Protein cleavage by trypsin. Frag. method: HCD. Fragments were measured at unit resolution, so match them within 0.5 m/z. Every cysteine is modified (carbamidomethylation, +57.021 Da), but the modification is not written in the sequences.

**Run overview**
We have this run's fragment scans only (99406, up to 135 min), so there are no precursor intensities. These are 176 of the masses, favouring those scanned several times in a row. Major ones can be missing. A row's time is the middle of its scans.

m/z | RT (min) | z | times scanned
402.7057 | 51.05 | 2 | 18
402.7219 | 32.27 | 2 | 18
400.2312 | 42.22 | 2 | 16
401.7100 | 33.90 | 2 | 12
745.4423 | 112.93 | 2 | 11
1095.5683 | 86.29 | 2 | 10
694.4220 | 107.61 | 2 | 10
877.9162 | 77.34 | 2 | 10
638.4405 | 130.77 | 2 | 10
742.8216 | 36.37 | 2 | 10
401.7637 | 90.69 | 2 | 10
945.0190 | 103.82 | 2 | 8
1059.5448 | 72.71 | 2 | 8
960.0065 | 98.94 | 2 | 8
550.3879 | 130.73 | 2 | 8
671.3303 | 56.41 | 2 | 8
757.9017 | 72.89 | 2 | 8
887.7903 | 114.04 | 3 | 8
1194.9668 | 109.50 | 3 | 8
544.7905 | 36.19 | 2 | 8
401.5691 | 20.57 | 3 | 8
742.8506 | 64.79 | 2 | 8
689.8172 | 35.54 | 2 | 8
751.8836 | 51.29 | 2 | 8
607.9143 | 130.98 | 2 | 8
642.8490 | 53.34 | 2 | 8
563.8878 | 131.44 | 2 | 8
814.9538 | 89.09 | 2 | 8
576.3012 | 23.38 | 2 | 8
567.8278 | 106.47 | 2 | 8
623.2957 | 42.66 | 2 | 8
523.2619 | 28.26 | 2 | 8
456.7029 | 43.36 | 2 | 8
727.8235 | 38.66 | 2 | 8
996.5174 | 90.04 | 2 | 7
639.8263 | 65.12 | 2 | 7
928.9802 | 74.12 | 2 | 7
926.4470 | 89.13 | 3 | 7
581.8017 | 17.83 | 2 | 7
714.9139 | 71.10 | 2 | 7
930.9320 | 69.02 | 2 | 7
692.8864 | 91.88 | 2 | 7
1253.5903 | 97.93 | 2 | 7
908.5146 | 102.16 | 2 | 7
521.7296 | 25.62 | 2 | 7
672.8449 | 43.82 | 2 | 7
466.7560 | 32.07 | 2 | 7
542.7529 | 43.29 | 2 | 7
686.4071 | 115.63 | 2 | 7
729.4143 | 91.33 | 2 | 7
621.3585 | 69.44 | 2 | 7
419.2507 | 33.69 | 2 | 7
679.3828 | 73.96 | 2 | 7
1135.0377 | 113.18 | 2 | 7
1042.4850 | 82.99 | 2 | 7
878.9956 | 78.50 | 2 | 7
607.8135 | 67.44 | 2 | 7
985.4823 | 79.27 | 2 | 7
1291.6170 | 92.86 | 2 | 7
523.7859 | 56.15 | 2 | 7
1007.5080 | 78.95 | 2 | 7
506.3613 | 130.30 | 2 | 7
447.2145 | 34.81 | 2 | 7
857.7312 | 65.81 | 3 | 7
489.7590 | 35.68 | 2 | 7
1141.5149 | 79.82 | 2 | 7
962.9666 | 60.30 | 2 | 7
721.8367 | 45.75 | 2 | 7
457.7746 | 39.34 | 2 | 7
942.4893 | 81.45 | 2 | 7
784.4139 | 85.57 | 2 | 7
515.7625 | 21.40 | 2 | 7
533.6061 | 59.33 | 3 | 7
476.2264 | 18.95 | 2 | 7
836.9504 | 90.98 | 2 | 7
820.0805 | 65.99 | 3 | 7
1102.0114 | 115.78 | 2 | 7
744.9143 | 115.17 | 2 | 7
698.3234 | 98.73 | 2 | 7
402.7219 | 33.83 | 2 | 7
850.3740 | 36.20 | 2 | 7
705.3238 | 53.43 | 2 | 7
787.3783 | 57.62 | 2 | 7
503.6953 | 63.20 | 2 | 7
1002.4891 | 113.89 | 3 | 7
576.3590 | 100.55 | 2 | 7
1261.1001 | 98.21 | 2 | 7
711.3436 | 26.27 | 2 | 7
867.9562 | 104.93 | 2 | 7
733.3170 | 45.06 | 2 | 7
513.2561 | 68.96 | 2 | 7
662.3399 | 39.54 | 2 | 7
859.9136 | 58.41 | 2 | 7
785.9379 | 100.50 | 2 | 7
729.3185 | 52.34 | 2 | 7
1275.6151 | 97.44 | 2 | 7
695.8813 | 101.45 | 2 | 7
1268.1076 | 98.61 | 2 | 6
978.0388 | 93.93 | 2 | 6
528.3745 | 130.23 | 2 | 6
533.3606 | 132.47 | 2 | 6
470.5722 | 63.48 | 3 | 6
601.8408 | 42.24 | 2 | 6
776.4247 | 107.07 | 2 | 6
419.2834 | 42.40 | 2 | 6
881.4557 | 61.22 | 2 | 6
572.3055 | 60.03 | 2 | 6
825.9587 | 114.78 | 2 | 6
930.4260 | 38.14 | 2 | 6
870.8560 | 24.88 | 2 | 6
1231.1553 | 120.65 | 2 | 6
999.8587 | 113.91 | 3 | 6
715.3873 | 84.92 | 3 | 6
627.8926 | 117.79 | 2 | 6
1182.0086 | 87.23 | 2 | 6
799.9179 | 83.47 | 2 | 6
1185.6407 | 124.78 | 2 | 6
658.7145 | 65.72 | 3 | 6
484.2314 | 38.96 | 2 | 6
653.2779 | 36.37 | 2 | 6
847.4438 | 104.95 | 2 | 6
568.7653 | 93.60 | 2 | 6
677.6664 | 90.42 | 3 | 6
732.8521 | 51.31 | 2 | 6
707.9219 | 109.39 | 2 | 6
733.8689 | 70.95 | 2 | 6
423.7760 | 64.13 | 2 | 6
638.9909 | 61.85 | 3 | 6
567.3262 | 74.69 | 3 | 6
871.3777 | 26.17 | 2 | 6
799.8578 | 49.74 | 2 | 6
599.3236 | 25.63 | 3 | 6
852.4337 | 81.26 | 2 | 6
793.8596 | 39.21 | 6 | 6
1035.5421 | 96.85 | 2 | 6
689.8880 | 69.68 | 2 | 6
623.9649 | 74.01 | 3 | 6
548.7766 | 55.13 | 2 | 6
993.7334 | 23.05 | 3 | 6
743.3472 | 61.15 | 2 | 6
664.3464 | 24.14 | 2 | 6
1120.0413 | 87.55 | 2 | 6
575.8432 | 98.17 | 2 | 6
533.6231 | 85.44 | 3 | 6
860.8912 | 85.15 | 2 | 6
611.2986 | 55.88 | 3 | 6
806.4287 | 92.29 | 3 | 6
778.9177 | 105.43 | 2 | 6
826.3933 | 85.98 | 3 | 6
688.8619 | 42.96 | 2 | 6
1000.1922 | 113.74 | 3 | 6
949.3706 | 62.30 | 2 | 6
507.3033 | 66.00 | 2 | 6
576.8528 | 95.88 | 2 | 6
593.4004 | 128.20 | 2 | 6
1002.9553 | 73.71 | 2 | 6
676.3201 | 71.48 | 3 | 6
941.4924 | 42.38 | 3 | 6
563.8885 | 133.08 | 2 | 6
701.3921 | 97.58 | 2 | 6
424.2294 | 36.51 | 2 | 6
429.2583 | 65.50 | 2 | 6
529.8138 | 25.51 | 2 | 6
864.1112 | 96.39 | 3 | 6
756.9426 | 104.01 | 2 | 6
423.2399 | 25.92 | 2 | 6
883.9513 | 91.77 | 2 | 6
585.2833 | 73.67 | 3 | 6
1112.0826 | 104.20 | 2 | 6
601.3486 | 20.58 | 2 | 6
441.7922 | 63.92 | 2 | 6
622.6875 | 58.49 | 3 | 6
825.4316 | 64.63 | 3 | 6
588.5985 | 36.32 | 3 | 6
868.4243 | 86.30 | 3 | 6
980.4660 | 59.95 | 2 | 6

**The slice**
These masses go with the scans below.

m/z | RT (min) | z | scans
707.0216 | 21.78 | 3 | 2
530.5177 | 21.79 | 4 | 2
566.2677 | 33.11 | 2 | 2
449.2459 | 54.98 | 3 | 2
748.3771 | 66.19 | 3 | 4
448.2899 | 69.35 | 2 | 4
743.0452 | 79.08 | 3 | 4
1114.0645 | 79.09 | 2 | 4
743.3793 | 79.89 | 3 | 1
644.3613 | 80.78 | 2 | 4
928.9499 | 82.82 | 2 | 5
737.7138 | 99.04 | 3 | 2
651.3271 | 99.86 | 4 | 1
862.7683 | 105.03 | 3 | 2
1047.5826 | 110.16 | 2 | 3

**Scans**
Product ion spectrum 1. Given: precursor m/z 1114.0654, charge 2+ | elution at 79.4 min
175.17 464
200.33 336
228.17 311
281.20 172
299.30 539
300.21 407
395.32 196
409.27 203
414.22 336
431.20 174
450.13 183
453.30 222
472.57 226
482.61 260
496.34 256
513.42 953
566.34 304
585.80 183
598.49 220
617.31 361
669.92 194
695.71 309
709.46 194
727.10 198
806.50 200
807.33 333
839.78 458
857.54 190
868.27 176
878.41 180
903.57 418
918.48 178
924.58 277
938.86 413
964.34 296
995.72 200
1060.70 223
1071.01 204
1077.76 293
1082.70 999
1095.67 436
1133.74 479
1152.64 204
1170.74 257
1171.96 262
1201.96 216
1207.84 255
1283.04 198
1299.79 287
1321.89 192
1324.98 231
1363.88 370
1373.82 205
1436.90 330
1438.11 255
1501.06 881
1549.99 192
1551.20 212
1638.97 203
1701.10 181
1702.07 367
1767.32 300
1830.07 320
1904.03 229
Peptide matches:
* NLAVESIHETMVSM(+15.99)GVPLQR - confident, 98%
Interpreted peaks: y(1) (175.17), y(4) (513.42), y(8) (903.57), y(10) (1133.74), y(12) (1363.88), y(13) (1501.06), y(14)²⁺ (807.33), y(15) (1701.10), y(16) (1830.07), b(2) (228.17), b(3) (299.30), b(12) (1324.98), y(4)-NH3 (496.34), b(3)-H2O (281.20), b(7)-H2O (709.46), b(10)-NH3 (1077.76), b(11)-H2O (1207.84), a(2) (200.33)

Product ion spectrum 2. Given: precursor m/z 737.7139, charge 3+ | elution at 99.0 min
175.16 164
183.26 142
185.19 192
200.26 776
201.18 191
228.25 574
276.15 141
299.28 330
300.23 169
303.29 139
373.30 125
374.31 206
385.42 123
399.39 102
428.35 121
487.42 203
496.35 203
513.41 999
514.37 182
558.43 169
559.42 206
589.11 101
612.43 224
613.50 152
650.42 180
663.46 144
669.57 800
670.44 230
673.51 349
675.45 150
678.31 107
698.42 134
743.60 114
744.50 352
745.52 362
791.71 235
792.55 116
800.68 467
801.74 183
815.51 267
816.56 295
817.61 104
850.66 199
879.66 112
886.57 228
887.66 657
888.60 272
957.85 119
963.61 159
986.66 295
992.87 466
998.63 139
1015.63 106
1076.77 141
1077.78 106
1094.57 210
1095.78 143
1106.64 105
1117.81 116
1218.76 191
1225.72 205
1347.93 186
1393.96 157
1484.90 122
Relative to scan 1, this peptide measures about 16.00 Da lighter. Recurring here: scan 1's b(2), b(3), y(1) and y(4). Moved by the same mass: scan 1's y(8) to 887.66, y(10) to 1117.81, y(13) to 1484.90.
Peptide matches:
* NLAVESIHETMVSMGVPLQR - confident, 99%
Interpreted peaks: y(1) (175.16), y(2) (303.29), y(4) (513.41), y(5) (612.43), y(6) (669.57), y(8) (887.66), y(9) (986.66), y(10) (1117.81), y(10)²⁺ (559.42), y(11) (1218.76), y(13) (1484.90), y(18)²⁺ (992.87), b(2) (228.25), b(3) (299.28), b(10) (1094.57), b(11) (1225.72), y(4)-NH3 (496.35), b(15)-H2O²⁺ (791.71), a(2) (200.26), b(15)²⁺ or y(7) (800.68), y(4) 13C (514.37), y(6) 13C (670.44), y(8) 13C (888.60)

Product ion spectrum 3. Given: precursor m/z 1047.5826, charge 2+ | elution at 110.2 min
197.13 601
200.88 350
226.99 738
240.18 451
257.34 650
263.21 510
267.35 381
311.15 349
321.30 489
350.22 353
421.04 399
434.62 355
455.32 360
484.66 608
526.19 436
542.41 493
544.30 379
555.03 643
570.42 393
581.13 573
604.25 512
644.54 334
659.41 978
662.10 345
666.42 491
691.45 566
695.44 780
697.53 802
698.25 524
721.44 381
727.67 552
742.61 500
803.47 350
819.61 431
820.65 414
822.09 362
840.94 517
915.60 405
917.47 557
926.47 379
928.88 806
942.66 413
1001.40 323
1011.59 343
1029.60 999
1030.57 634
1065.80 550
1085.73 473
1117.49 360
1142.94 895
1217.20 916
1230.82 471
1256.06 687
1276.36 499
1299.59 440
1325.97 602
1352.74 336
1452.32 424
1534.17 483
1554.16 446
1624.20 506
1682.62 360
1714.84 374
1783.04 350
Peptide matches:
* AAGGSVTVVPIPPADVVAAFAGK - probable, 90%
Interpreted peaks: y(12) (1142.94), y(13) (1256.06), y(14) (1352.74), y(15) (1452.32), b(4) (257.34), b(7) (544.30), b(9) (742.61)

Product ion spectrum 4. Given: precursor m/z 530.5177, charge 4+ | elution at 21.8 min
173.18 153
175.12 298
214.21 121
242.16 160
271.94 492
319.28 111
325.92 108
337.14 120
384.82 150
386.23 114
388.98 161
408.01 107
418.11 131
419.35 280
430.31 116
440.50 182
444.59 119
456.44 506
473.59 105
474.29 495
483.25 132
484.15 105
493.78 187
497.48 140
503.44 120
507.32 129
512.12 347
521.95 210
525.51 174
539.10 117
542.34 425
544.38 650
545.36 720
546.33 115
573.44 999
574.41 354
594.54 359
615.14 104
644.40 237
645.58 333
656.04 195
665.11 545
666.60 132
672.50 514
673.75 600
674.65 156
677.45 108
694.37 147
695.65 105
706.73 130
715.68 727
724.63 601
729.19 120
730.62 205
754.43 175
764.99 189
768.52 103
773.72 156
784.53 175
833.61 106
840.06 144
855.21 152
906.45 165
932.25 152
Peptide matches:
* RDTTVVTGTTTTNNDPNRR - confident, 99%
Interpreted peaks: y(1) (175.12), y(4) (542.34), y(9)²⁺ (544.38), y(11)²⁺ (645.58), y(12)²⁺ (673.75), y(13)²⁺ (724.63), b(4) (474.29), b(5) (573.44), b(6) (672.50), y(6)-NH3 (754.43), y(4)²⁺ or b(2) (271.94), b(5) 13C (574.41)

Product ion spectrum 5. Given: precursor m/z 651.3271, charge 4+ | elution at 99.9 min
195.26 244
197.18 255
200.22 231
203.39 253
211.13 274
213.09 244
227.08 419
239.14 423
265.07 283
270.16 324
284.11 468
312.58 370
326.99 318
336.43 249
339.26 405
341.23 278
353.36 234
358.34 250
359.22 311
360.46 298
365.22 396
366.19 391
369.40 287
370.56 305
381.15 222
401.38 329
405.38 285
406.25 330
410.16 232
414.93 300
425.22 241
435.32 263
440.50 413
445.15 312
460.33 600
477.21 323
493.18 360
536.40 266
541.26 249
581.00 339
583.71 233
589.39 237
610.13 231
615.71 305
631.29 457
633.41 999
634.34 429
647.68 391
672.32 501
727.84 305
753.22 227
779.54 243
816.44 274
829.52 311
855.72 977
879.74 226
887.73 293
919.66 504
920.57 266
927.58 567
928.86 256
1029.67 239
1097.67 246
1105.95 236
Peptide matches:
* PVSMGEAVGVVAAESIGEPGTQLTM(+15.99)R - probable, 90%
Interpreted peaks: y(4) (536.40), y(8)²⁺ (460.33), y(11)²⁺ (610.13), b(2) (197.18), b(3) (284.11), b(7) (672.32), b(10) (927.58), b(12) (1097.67), y(8) or b(20)²⁺ (919.66)

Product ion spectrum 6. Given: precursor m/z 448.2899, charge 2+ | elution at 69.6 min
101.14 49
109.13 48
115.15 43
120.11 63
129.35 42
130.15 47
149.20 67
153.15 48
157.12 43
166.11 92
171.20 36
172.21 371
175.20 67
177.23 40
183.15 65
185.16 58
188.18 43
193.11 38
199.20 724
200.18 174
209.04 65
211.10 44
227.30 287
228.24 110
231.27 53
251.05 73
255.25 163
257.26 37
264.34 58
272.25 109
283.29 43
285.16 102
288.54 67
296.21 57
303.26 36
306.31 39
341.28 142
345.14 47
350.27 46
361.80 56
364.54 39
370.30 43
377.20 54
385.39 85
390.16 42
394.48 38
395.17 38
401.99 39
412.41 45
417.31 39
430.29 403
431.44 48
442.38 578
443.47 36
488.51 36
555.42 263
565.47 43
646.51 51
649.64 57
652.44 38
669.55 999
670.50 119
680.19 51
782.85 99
Peptide matches:
* LINIGLPR - confident, 99%
Interpreted peaks: y(1) (175.20), y(2) (272.25), y(3) (385.39), y(4) (442.38), y(5) (555.42), y(6) (669.55), b(2) (227.30), b(3) (341.28), y(2)-NH3 (255.25), y(6)-NH3 (652.44), a(2) (199.20), y(4) 13C (443.47), y(6) 13C (670.50)

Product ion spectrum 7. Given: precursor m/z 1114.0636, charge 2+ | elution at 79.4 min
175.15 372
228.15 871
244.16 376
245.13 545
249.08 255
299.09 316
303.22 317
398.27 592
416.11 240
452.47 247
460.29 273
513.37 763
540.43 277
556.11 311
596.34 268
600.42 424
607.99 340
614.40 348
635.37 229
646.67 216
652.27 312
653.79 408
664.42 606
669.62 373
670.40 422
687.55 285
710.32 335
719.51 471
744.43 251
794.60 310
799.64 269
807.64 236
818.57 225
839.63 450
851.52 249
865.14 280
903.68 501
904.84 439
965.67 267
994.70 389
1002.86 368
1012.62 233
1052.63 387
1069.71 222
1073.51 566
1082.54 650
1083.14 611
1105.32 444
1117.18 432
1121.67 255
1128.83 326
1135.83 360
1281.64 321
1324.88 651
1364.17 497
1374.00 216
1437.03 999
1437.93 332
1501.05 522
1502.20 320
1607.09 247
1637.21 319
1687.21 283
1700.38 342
Same precursor as scan 1 and at about the same time. The peaks in common include that scan's b(2), b(12), y(1), y(4), y(8), y(13) and y(14)²⁺.
Peptide matches:
* NLAVESIHETMVSM(+15.99)GVPLQR - probable, 95%
Interpreted peaks: y(1) (175.15), y(2) (303.22), y(4) (513.37), y(6) (669.62), y(8) (903.68), y(9) (1002.86), y(13) (1501.05), y(14)²⁺ (807.64), b(2) (228.15), b(4) (398.27), b(6) (614.40), b(12) (1324.88), y(7)-NH3 (799.64), b(6)-H2O (596.34), a(9) (965.67), precursor-H2O²⁺ (1105.32), y(13) 13C (1502.20)

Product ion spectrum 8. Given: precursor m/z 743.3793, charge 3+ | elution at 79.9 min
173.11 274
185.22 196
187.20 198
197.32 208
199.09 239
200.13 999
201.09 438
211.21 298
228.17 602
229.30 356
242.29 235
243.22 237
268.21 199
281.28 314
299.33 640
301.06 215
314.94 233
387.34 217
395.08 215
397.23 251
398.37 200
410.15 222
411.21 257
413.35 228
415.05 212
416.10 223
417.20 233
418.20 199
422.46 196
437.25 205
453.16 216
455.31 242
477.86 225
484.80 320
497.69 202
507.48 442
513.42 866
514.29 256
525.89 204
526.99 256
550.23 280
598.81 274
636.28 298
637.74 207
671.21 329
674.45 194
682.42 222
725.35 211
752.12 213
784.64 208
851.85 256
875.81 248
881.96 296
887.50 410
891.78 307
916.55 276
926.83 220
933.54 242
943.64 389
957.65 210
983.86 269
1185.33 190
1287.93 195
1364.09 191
Peptide matches:
* NLAVESIHETM(+15.99)VSMGVPLQR isolated at M+1 - likely, 75%
Interpreted peaks: y(3) (416.10), y(4) (513.42), y(8) (887.50), y(12)²⁺ (682.42), b(2) (228.17), b(3) (299.33), b(12)²⁺ (671.21), b(2)-NH3 (211.21), b(3)-H2O (281.28), a(2) (200.13), y(4) 13C (514.29)

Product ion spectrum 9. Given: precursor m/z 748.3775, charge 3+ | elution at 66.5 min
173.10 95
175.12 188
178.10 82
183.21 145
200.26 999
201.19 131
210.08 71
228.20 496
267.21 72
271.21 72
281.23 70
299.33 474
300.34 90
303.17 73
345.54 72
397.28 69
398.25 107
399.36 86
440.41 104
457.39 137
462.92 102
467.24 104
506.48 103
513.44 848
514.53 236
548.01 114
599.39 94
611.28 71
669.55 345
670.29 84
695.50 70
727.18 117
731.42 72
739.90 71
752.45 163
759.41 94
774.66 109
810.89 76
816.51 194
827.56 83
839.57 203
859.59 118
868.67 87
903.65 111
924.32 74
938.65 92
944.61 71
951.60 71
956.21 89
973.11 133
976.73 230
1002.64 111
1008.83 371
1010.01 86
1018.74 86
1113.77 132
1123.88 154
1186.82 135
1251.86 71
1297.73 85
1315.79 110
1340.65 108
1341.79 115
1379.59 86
Compared with scan 1, this peptide measures about 15.99 Da heavier. Recurring here: that scan's b(2), b(3), y(1), y(4) and y(8). Moved by the same mass: that scan's b(12) to 1340.65, y(12) to 1379.59.
Peptide matches:
* NLAVESIHETM(+15.99)VSM(+15.99)GVPLQR - confident, 99%
Interpreted peaks: y(1) (175.12), y(2) (303.17), y(4) (513.44), y(6) (669.55), y(8) (903.65), y(9) (1002.64), y(12) (1379.59), y(13)³⁺ (506.48), y(17)²⁺ (973.11), y(18)²⁺ (1008.83), b(2) (228.20), b(3) (299.33), b(4) (398.25), b(10)²⁺ (548.01), b(12) (1340.65), b(2)-H2O (210.08), b(3)-H2O (281.23), a(2) (200.26), a(3) (271.21), y(7) or b(15)²⁺ (816.51), y(4) 13C (514.53)

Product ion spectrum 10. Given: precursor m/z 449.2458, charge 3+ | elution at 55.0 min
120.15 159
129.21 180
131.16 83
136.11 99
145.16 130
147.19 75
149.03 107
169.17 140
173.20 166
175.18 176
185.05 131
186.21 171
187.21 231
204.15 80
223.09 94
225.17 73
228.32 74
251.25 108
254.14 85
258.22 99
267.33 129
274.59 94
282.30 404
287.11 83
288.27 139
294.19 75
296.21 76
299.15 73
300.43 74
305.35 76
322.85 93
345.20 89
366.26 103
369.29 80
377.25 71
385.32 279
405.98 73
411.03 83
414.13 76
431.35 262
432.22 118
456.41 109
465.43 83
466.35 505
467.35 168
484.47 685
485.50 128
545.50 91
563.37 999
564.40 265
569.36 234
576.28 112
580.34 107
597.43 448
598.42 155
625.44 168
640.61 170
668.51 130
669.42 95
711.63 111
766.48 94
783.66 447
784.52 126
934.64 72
Peptide matches:
* RVEVLADPGSFR - confident, 99%
Interpreted peaks: y(1) (175.18), y(4) (466.35), y(5) (563.37), y(5)²⁺ (282.30), b(3) (385.32), b(4) (484.47), b(5) (597.43), b(5)²⁺ (299.15), b(6) (668.51), b(7) (783.66), y(2)-NH3 (305.35), a(1) (129.21), a(2) (228.32), a(4) (456.41), imm. F (120.15), b(4) 13C (485.50), y(5) 13C (564.40), b(5) 13C (598.42), b(7) 13C (784.52)

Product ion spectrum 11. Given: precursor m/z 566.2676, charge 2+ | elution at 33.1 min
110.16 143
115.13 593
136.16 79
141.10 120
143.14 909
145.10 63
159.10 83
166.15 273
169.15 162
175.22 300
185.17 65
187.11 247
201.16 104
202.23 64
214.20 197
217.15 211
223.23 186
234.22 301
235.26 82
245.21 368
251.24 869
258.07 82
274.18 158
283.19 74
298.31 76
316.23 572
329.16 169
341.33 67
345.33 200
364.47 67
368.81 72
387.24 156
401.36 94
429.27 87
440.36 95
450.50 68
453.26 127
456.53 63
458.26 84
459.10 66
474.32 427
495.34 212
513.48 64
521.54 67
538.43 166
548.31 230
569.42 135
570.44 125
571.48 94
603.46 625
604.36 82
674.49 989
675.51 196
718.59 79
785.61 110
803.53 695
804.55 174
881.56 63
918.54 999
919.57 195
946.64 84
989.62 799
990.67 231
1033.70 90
Peptide matches:
* AAADEAEEAVR - confident, 99%
Interpreted peaks: y(1) (175.22), y(2) (274.18), y(3) (345.33), y(4) (474.32), y(5) (603.46), y(6) (674.49), y(7) (803.53), y(8) (918.54), y(9) (989.62), y(9)²⁺ (495.34), b(2) (143.14), b(3) (214.20), b(4) (329.16), b(5) (458.26), b(5)-H2O (440.36), a(2) (115.13), y(5) 13C (604.36), y(6) 13C (675.51), y(7) 13C (804.55), y(8) 13C (919.57), y(9) 13C (990.67)

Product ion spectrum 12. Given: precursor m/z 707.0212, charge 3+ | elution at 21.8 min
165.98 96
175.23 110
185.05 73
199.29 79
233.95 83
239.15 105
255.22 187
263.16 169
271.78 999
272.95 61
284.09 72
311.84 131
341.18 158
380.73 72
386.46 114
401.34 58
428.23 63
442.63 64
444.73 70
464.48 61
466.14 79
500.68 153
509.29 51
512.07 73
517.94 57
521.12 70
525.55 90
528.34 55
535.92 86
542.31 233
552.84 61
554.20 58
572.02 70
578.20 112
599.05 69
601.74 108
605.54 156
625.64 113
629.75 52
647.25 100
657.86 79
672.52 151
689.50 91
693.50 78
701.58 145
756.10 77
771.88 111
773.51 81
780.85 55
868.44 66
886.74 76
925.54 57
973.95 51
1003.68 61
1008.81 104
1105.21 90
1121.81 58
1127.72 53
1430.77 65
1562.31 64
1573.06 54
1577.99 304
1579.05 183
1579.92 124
Same neutral mass as scan 4, in a different charge state and at about the same time. The peaks in common include scan 4's b(6), y(1) and y(4).
Peptide matches:
* RDTTVVTGTTTTNNDPNRR - probable, 90%
Interpreted peaks: y(1) (175.23), y(4) (542.31), y(4)²⁺ (271.78), y(6)²⁺ (386.46), b(6) (672.52), b(7) (773.51), b(15) (1577.99), y(4)-NH3 (525.55), y(7)-NH3 (868.44), y(13)-NH3 (1430.77), b(2)-NH3 (255.22), b(15) 13C (1579.05)

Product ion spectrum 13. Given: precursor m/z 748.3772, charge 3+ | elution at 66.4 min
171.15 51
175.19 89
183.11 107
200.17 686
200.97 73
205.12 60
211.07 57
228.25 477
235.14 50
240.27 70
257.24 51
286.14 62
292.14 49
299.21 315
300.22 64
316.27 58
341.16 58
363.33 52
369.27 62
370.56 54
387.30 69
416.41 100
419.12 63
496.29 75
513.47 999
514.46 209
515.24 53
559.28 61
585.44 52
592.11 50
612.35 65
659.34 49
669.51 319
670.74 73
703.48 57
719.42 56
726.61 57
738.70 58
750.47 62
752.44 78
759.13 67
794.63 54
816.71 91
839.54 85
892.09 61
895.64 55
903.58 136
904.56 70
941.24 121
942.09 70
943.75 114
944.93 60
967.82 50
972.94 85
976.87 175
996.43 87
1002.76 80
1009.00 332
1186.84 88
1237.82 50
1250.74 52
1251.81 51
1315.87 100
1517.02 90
Same precursor as scan 9 and at about the same time. The peaks in common include scan 9's b(2), b(3), y(1), y(4), y(6), y(8), y(9) and y(17)²⁺.
Peptide matches:
* NLAVESIHETM(+15.99)VSM(+15.99)GVPLQR - confident, 99%
Interpreted peaks: y(1) (175.19), y(3) (416.41), y(4) (513.47), y(4)²⁺ (257.24), y(6) (669.51), y(8) (903.58), y(9) (1002.76), y(11) (1250.74), y(13) (1517.02), y(13)²⁺ (759.13), y(17)²⁺ (972.94), b(2) (228.25), b(3) (299.21), a(2) (200.17), b(15)²⁺ or y(7) (816.71), y(4) 13C (514.46), y(8) 13C (904.56), y(11) 13C (1251.81)

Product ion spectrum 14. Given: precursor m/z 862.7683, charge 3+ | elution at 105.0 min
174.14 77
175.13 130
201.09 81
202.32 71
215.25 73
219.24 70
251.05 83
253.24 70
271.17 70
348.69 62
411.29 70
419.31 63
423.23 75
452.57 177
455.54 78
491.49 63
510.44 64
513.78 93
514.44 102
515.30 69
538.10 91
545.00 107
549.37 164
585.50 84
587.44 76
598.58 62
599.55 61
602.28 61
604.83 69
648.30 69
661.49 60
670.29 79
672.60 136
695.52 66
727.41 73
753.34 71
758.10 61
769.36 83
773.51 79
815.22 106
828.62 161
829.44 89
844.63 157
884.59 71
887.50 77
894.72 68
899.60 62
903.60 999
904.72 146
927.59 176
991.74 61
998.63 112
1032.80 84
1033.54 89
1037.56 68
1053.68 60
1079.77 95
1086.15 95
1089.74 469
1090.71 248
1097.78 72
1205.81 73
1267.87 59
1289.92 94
Against scan 5, the neutral mass is about 16.00 Da lighter. Recurring here: scan 5's b(7), b(10) and b(12). Moved by the same mass, divided by the ion's charge: that scan's y(8)²⁺ to 452.57.
Peptide matches:
* PVSMGEAVGVVAAESIGEPGTQLTMR - probable, 90%
Interpreted peaks: y(1) (175.13), y(8) (903.60), y(8)²⁺ (452.57), y(9) (1032.80), y(10) (1089.74), y(12) (1289.92), b(7) (672.60), b(9) (828.62), b(10) (927.59), b(12) (1097.78), b(12)-H2O (1079.77), b(17)-H2O²⁺ (769.36), a(11) (998.63), b(9) 13C (829.44), y(8) 13C (904.72)

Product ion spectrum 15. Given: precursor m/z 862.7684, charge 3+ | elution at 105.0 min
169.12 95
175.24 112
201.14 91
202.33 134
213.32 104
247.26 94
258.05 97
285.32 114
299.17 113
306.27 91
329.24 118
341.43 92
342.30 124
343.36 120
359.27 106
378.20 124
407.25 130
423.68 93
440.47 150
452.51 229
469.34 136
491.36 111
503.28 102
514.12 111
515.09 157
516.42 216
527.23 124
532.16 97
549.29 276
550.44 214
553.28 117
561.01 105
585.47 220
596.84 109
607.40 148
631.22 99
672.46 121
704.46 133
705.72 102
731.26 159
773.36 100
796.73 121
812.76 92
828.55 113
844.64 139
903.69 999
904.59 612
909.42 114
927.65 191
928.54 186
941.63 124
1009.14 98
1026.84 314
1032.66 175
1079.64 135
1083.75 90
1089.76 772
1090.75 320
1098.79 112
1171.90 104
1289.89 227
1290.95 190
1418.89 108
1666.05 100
Same precursor as scan 14 and at about the same time. Recurring here: scan 14's b(9), b(10), y(1), y(8), y(8)²⁺, y(9), y(10) and y(12).
Peptide matches:
* PVSMGEAVGVVAAESIGEPGTQLTMR - probable, 90%
Interpreted peaks: y(1) (175.24), y(2) (306.27), y(3) (407.25), y(8) (903.69), y(8)²⁺ (452.51), y(9) (1032.66), y(10) (1089.76), y(12) (1289.89), y(13) (1418.89), b(7) (672.46), b(9) (828.55), b(10) (927.65), b(11) (1026.84), b(11)²⁺ (514.12), b(18)-H2O (1666.05), y(8) 13C (904.59), y(12) 13C (1290.95)

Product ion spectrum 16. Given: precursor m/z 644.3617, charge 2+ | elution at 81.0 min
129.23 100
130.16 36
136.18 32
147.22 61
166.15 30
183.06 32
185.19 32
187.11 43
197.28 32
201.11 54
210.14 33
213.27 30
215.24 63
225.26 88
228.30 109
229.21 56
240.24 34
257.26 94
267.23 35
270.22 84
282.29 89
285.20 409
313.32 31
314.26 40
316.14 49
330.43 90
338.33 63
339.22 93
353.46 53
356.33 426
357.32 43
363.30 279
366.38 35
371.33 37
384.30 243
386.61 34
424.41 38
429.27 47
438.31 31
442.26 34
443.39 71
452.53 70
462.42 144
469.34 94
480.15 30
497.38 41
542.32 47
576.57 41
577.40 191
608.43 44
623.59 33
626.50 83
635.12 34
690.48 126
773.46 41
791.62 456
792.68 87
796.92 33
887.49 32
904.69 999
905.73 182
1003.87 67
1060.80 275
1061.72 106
Peptide matches:
* GGLGVITLDVTDK - confident, 99%
Interpreted peaks: y(1) (147.22), y(3) (363.30), y(4) (462.42), y(5) (577.40), y(6) (690.48), y(7) (791.62), y(8) (904.69), y(10) (1060.80), b(3) (228.30), b(4) (285.20), b(5) (384.30), b(6) (497.38), y(1)-H2O (129.23), y(7)-H2O (773.46), b(4)-H2O (267.23), b(5)-H2O (366.38), a(4) (257.26), a(5) (356.33), y(7) 13C (792.68), y(8) 13C (905.73), y(10) 13C (1061.72)

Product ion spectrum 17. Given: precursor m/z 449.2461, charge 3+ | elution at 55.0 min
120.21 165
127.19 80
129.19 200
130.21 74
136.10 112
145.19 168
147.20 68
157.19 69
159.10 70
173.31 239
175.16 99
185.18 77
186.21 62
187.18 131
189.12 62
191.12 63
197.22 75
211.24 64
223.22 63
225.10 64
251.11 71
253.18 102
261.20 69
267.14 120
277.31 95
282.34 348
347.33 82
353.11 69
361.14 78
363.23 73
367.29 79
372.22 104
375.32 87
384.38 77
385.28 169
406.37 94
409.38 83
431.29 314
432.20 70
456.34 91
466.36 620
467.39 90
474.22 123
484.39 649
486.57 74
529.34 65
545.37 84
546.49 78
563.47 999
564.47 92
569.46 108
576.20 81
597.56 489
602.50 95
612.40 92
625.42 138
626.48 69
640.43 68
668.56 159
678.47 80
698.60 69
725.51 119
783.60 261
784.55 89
Same precursor as scan 10 and at about the same time. Recurring here: scan 10's b(4), b(5), b(6), b(7), y(1), y(4), y(5) and y(5)²⁺.
Peptide matches:
* RVEVLADPGSFR - confident, 99%
Interpreted peaks: y(1) (175.16), y(3) (409.38), y(4) (466.36), y(5) (563.47), y(5)²⁺ (282.34), y(6) (678.47), y(7)²⁺ (375.32), b(3) (385.28), b(4) (484.39), b(5) (597.56), b(6) (668.56), b(7) (783.60), y(1)-H2O (157.19), y(5)-H2O (545.37), b(3)-H2O (367.29), a(5) (569.46), imm. F (120.21), y(5) 13C (564.47), b(7) 13C (784.55)

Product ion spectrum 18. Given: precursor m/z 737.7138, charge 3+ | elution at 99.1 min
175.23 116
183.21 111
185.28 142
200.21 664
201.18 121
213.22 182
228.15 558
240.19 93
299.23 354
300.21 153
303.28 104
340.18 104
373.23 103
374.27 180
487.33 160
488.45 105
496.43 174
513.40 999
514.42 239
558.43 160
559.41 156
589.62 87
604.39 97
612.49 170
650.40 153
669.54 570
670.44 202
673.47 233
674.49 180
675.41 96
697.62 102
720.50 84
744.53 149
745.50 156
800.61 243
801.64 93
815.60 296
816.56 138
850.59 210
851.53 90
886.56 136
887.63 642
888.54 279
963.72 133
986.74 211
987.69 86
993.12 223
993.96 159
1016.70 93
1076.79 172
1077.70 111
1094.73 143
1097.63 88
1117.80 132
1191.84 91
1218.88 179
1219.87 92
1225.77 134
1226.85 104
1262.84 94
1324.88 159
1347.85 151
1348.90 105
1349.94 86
The same precursor as scan 2 and at about the same time. The peaks in common include that scan's y(2), y(4), y(5), y(6), y(8), y(9), y(10) and y(11).
Peptide matches:
* NLAVESIHETMVSMGVPLQR - confident, 99%
Interpreted peaks: y(1) (175.23), y(2) (303.28), y(4) (513.40), y(5) (612.49), y(6) (669.54), y(8) (887.63), y(9) (986.74), y(10) (1117.80), y(11) (1218.88), y(12) (1347.85), b(2) (228.15), b(3) (299.23), b(10) (1094.73), b(11) (1225.77), b(12) (1324.88), y(4)-NH3 (496.43), b(13)-H2O²⁺ (697.62), a(2) (200.21), y(7) or b(15)²⁺ (800.61), y(4) 13C (514.42), y(6) 13C (670.44), y(8) 13C (888.54), y(9) 13C (987.69), y(11) 13C (1219.87), b(11) 13C (1226.85), y(12) 13C (1348.90)

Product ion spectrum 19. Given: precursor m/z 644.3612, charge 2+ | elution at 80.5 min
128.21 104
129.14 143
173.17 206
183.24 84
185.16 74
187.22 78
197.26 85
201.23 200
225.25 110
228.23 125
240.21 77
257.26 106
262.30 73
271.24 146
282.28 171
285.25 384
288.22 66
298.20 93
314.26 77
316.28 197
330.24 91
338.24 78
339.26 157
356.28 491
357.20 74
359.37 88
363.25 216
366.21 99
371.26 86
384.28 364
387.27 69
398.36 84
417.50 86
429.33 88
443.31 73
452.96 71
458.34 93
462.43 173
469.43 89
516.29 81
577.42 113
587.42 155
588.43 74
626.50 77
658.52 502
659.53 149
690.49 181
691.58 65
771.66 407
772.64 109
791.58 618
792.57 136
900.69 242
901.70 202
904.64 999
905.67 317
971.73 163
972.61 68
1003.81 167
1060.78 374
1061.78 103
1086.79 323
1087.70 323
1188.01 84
The same precursor as scan 16. Recurring here: that scan's b(5), y(3), y(4), y(5), y(6), y(7), y(8) and y(10).
Peptide matches:
* GGLGVITLDVTDK - confident, 99%
Interpreted peaks: y(2) (262.30), y(3) (363.25), y(4) (462.43), y(5) (577.42), y(6) (690.49), y(7) (791.58), y(8) (904.64), y(8)²⁺ (452.96), y(9) (1003.81), y(10) (1060.78), y(11)²⁺ (587.42), b(3) (228.23), b(4) (285.25), b(5) (384.28), y(1)-H2O (129.14), y(7)-H2O²⁺ (387.27), b(5)-H2O (366.21), a(4) (257.26), a(5) (356.28), y(6) 13C (691.58), y(7) 13C (792.57), y(8) 13C (905.67), y(10) 13C (1061.78)

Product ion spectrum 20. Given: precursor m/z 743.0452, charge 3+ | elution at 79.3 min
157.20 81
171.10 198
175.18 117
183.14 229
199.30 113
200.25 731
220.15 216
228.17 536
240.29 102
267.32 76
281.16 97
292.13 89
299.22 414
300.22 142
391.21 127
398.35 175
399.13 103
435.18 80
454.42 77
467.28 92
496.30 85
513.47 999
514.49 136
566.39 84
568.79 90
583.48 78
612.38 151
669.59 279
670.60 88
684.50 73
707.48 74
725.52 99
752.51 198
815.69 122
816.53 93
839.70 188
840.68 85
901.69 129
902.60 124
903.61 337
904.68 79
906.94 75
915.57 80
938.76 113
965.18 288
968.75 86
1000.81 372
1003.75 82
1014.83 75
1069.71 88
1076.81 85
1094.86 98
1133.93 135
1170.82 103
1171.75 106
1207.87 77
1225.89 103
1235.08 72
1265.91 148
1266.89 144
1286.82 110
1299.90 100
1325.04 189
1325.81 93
Same neutral mass as scan 7, in a different charge state and at about the same time. Recurring here: that scan's b(2), b(4), y(1), y(4), y(6) and y(8).
Peptide matches:
* NLAVESIHETMVSM(+15.99)GVPLQR - confident, 98%
Interpreted peaks: y(1) (175.18), y(4) (513.47), y(5) (612.38), y(6) (669.59), y(8) (903.61), y(16)²⁺ (915.57), y(17)²⁺ (965.18), y(18)²⁺ (1000.81), b(2) (228.17), b(3) (299.22), b(4) (398.35), b(10) (1094.86), b(11) (1225.89), y(1)-H2O (157.20), b(11)-H2O (1207.87), a(2) (200.25), y(4) 13C (514.49), y(6) 13C (670.60), y(8) 13C (904.68)

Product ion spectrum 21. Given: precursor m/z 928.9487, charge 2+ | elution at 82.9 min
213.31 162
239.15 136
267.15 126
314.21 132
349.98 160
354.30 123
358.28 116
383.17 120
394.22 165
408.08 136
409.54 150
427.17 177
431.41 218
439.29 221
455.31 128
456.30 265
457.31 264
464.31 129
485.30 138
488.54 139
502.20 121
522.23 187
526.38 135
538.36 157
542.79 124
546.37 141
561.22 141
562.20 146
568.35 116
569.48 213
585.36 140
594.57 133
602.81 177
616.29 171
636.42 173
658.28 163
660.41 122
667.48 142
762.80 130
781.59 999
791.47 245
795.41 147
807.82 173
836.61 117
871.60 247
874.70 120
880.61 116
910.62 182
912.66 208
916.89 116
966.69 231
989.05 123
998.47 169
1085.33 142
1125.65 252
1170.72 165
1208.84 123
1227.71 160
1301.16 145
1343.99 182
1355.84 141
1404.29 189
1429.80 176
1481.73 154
Peptide matches:
* YLPEDDEDVPDIAPIR - probable, 90%
Interpreted peaks: y(4) (456.30), y(5) (569.48), y(7) (781.59), y(8) (880.61), y(4)-NH3 (439.29), y(6)-NH3 (667.48), b(4)-H2O (485.30)

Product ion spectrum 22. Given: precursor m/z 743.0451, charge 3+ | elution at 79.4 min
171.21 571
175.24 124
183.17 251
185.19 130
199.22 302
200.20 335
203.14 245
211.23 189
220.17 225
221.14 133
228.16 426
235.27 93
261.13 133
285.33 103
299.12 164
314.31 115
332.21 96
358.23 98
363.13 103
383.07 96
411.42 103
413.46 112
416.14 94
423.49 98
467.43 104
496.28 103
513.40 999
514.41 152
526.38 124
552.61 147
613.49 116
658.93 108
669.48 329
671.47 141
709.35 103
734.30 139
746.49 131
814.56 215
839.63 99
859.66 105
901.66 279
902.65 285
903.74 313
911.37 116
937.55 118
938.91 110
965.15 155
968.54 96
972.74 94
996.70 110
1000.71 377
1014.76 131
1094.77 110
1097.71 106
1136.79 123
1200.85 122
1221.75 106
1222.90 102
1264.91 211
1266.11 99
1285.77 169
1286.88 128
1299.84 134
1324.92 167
The same precursor as scan 20 and at about the same time. The peaks in common include scan 20's b(3), b(10), y(1), y(4), y(6), y(8), y(17)²⁺ and y(18)²⁺.
Peptide matches:
* NLAVESIHETMVSM(+15.99)GVPLQR - likely, 80%
* NLAVESIHETM(+15.99)VSMGVPLQR - unlikely, 5%
The doubt is over which residue is modified.
Interpreted peaks under the best match: y(1) (175.24), y(3) (416.14), y(4) (513.40), y(6) (669.48), y(8) (903.74), y(17)²⁺ (965.15), y(18)²⁺ (1000.71), b(2) (228.16), b(3) (299.12), b(10) (1094.77), b(11)²⁺ (613.49), b(12) (1324.92), y(2)-H2O (285.33), y(4)-NH3 (496.28), b(2)-NH3 (211.23), a(2) (200.20), y(4) 13C (514.41)

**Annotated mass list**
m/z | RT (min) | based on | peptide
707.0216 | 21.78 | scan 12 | RDTTVVTGTTTTNNDPNRR
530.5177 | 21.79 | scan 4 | RDTTVVTGTTTTNNDPNRR
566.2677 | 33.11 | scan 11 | AAADEAEEAVR
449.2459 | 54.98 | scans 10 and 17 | RVEVLADPGSFR
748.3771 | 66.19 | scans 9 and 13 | NLAVESIHETM(+15.99)VSM(+15.99)GVPLQR
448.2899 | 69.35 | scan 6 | LINIGLPR
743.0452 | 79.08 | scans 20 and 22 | NLAVESIHETMVSM(+15.99)GVPLQR
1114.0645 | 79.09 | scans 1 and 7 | NLAVESIHETMVSM(+15.99)GVPLQR
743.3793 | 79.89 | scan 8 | NLAVESIHETM(+15.99)VSMGVPLQR isolated at M+1 (uncertain)
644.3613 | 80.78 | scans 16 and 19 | GGLGVITLDVTDK
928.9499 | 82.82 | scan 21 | YLPEDDEDVPDIAPIR
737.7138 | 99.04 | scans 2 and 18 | NLAVESIHETMVSMGVPLQR
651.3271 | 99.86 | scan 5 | PVSMGEAVGVVAAESIGEPGTQLTM(+15.99)R
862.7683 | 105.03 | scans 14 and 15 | PVSMGEAVGVVAAESIGEPGTQLTMR
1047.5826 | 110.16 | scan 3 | AAGGSVTVVPIPPADVVAAFAGK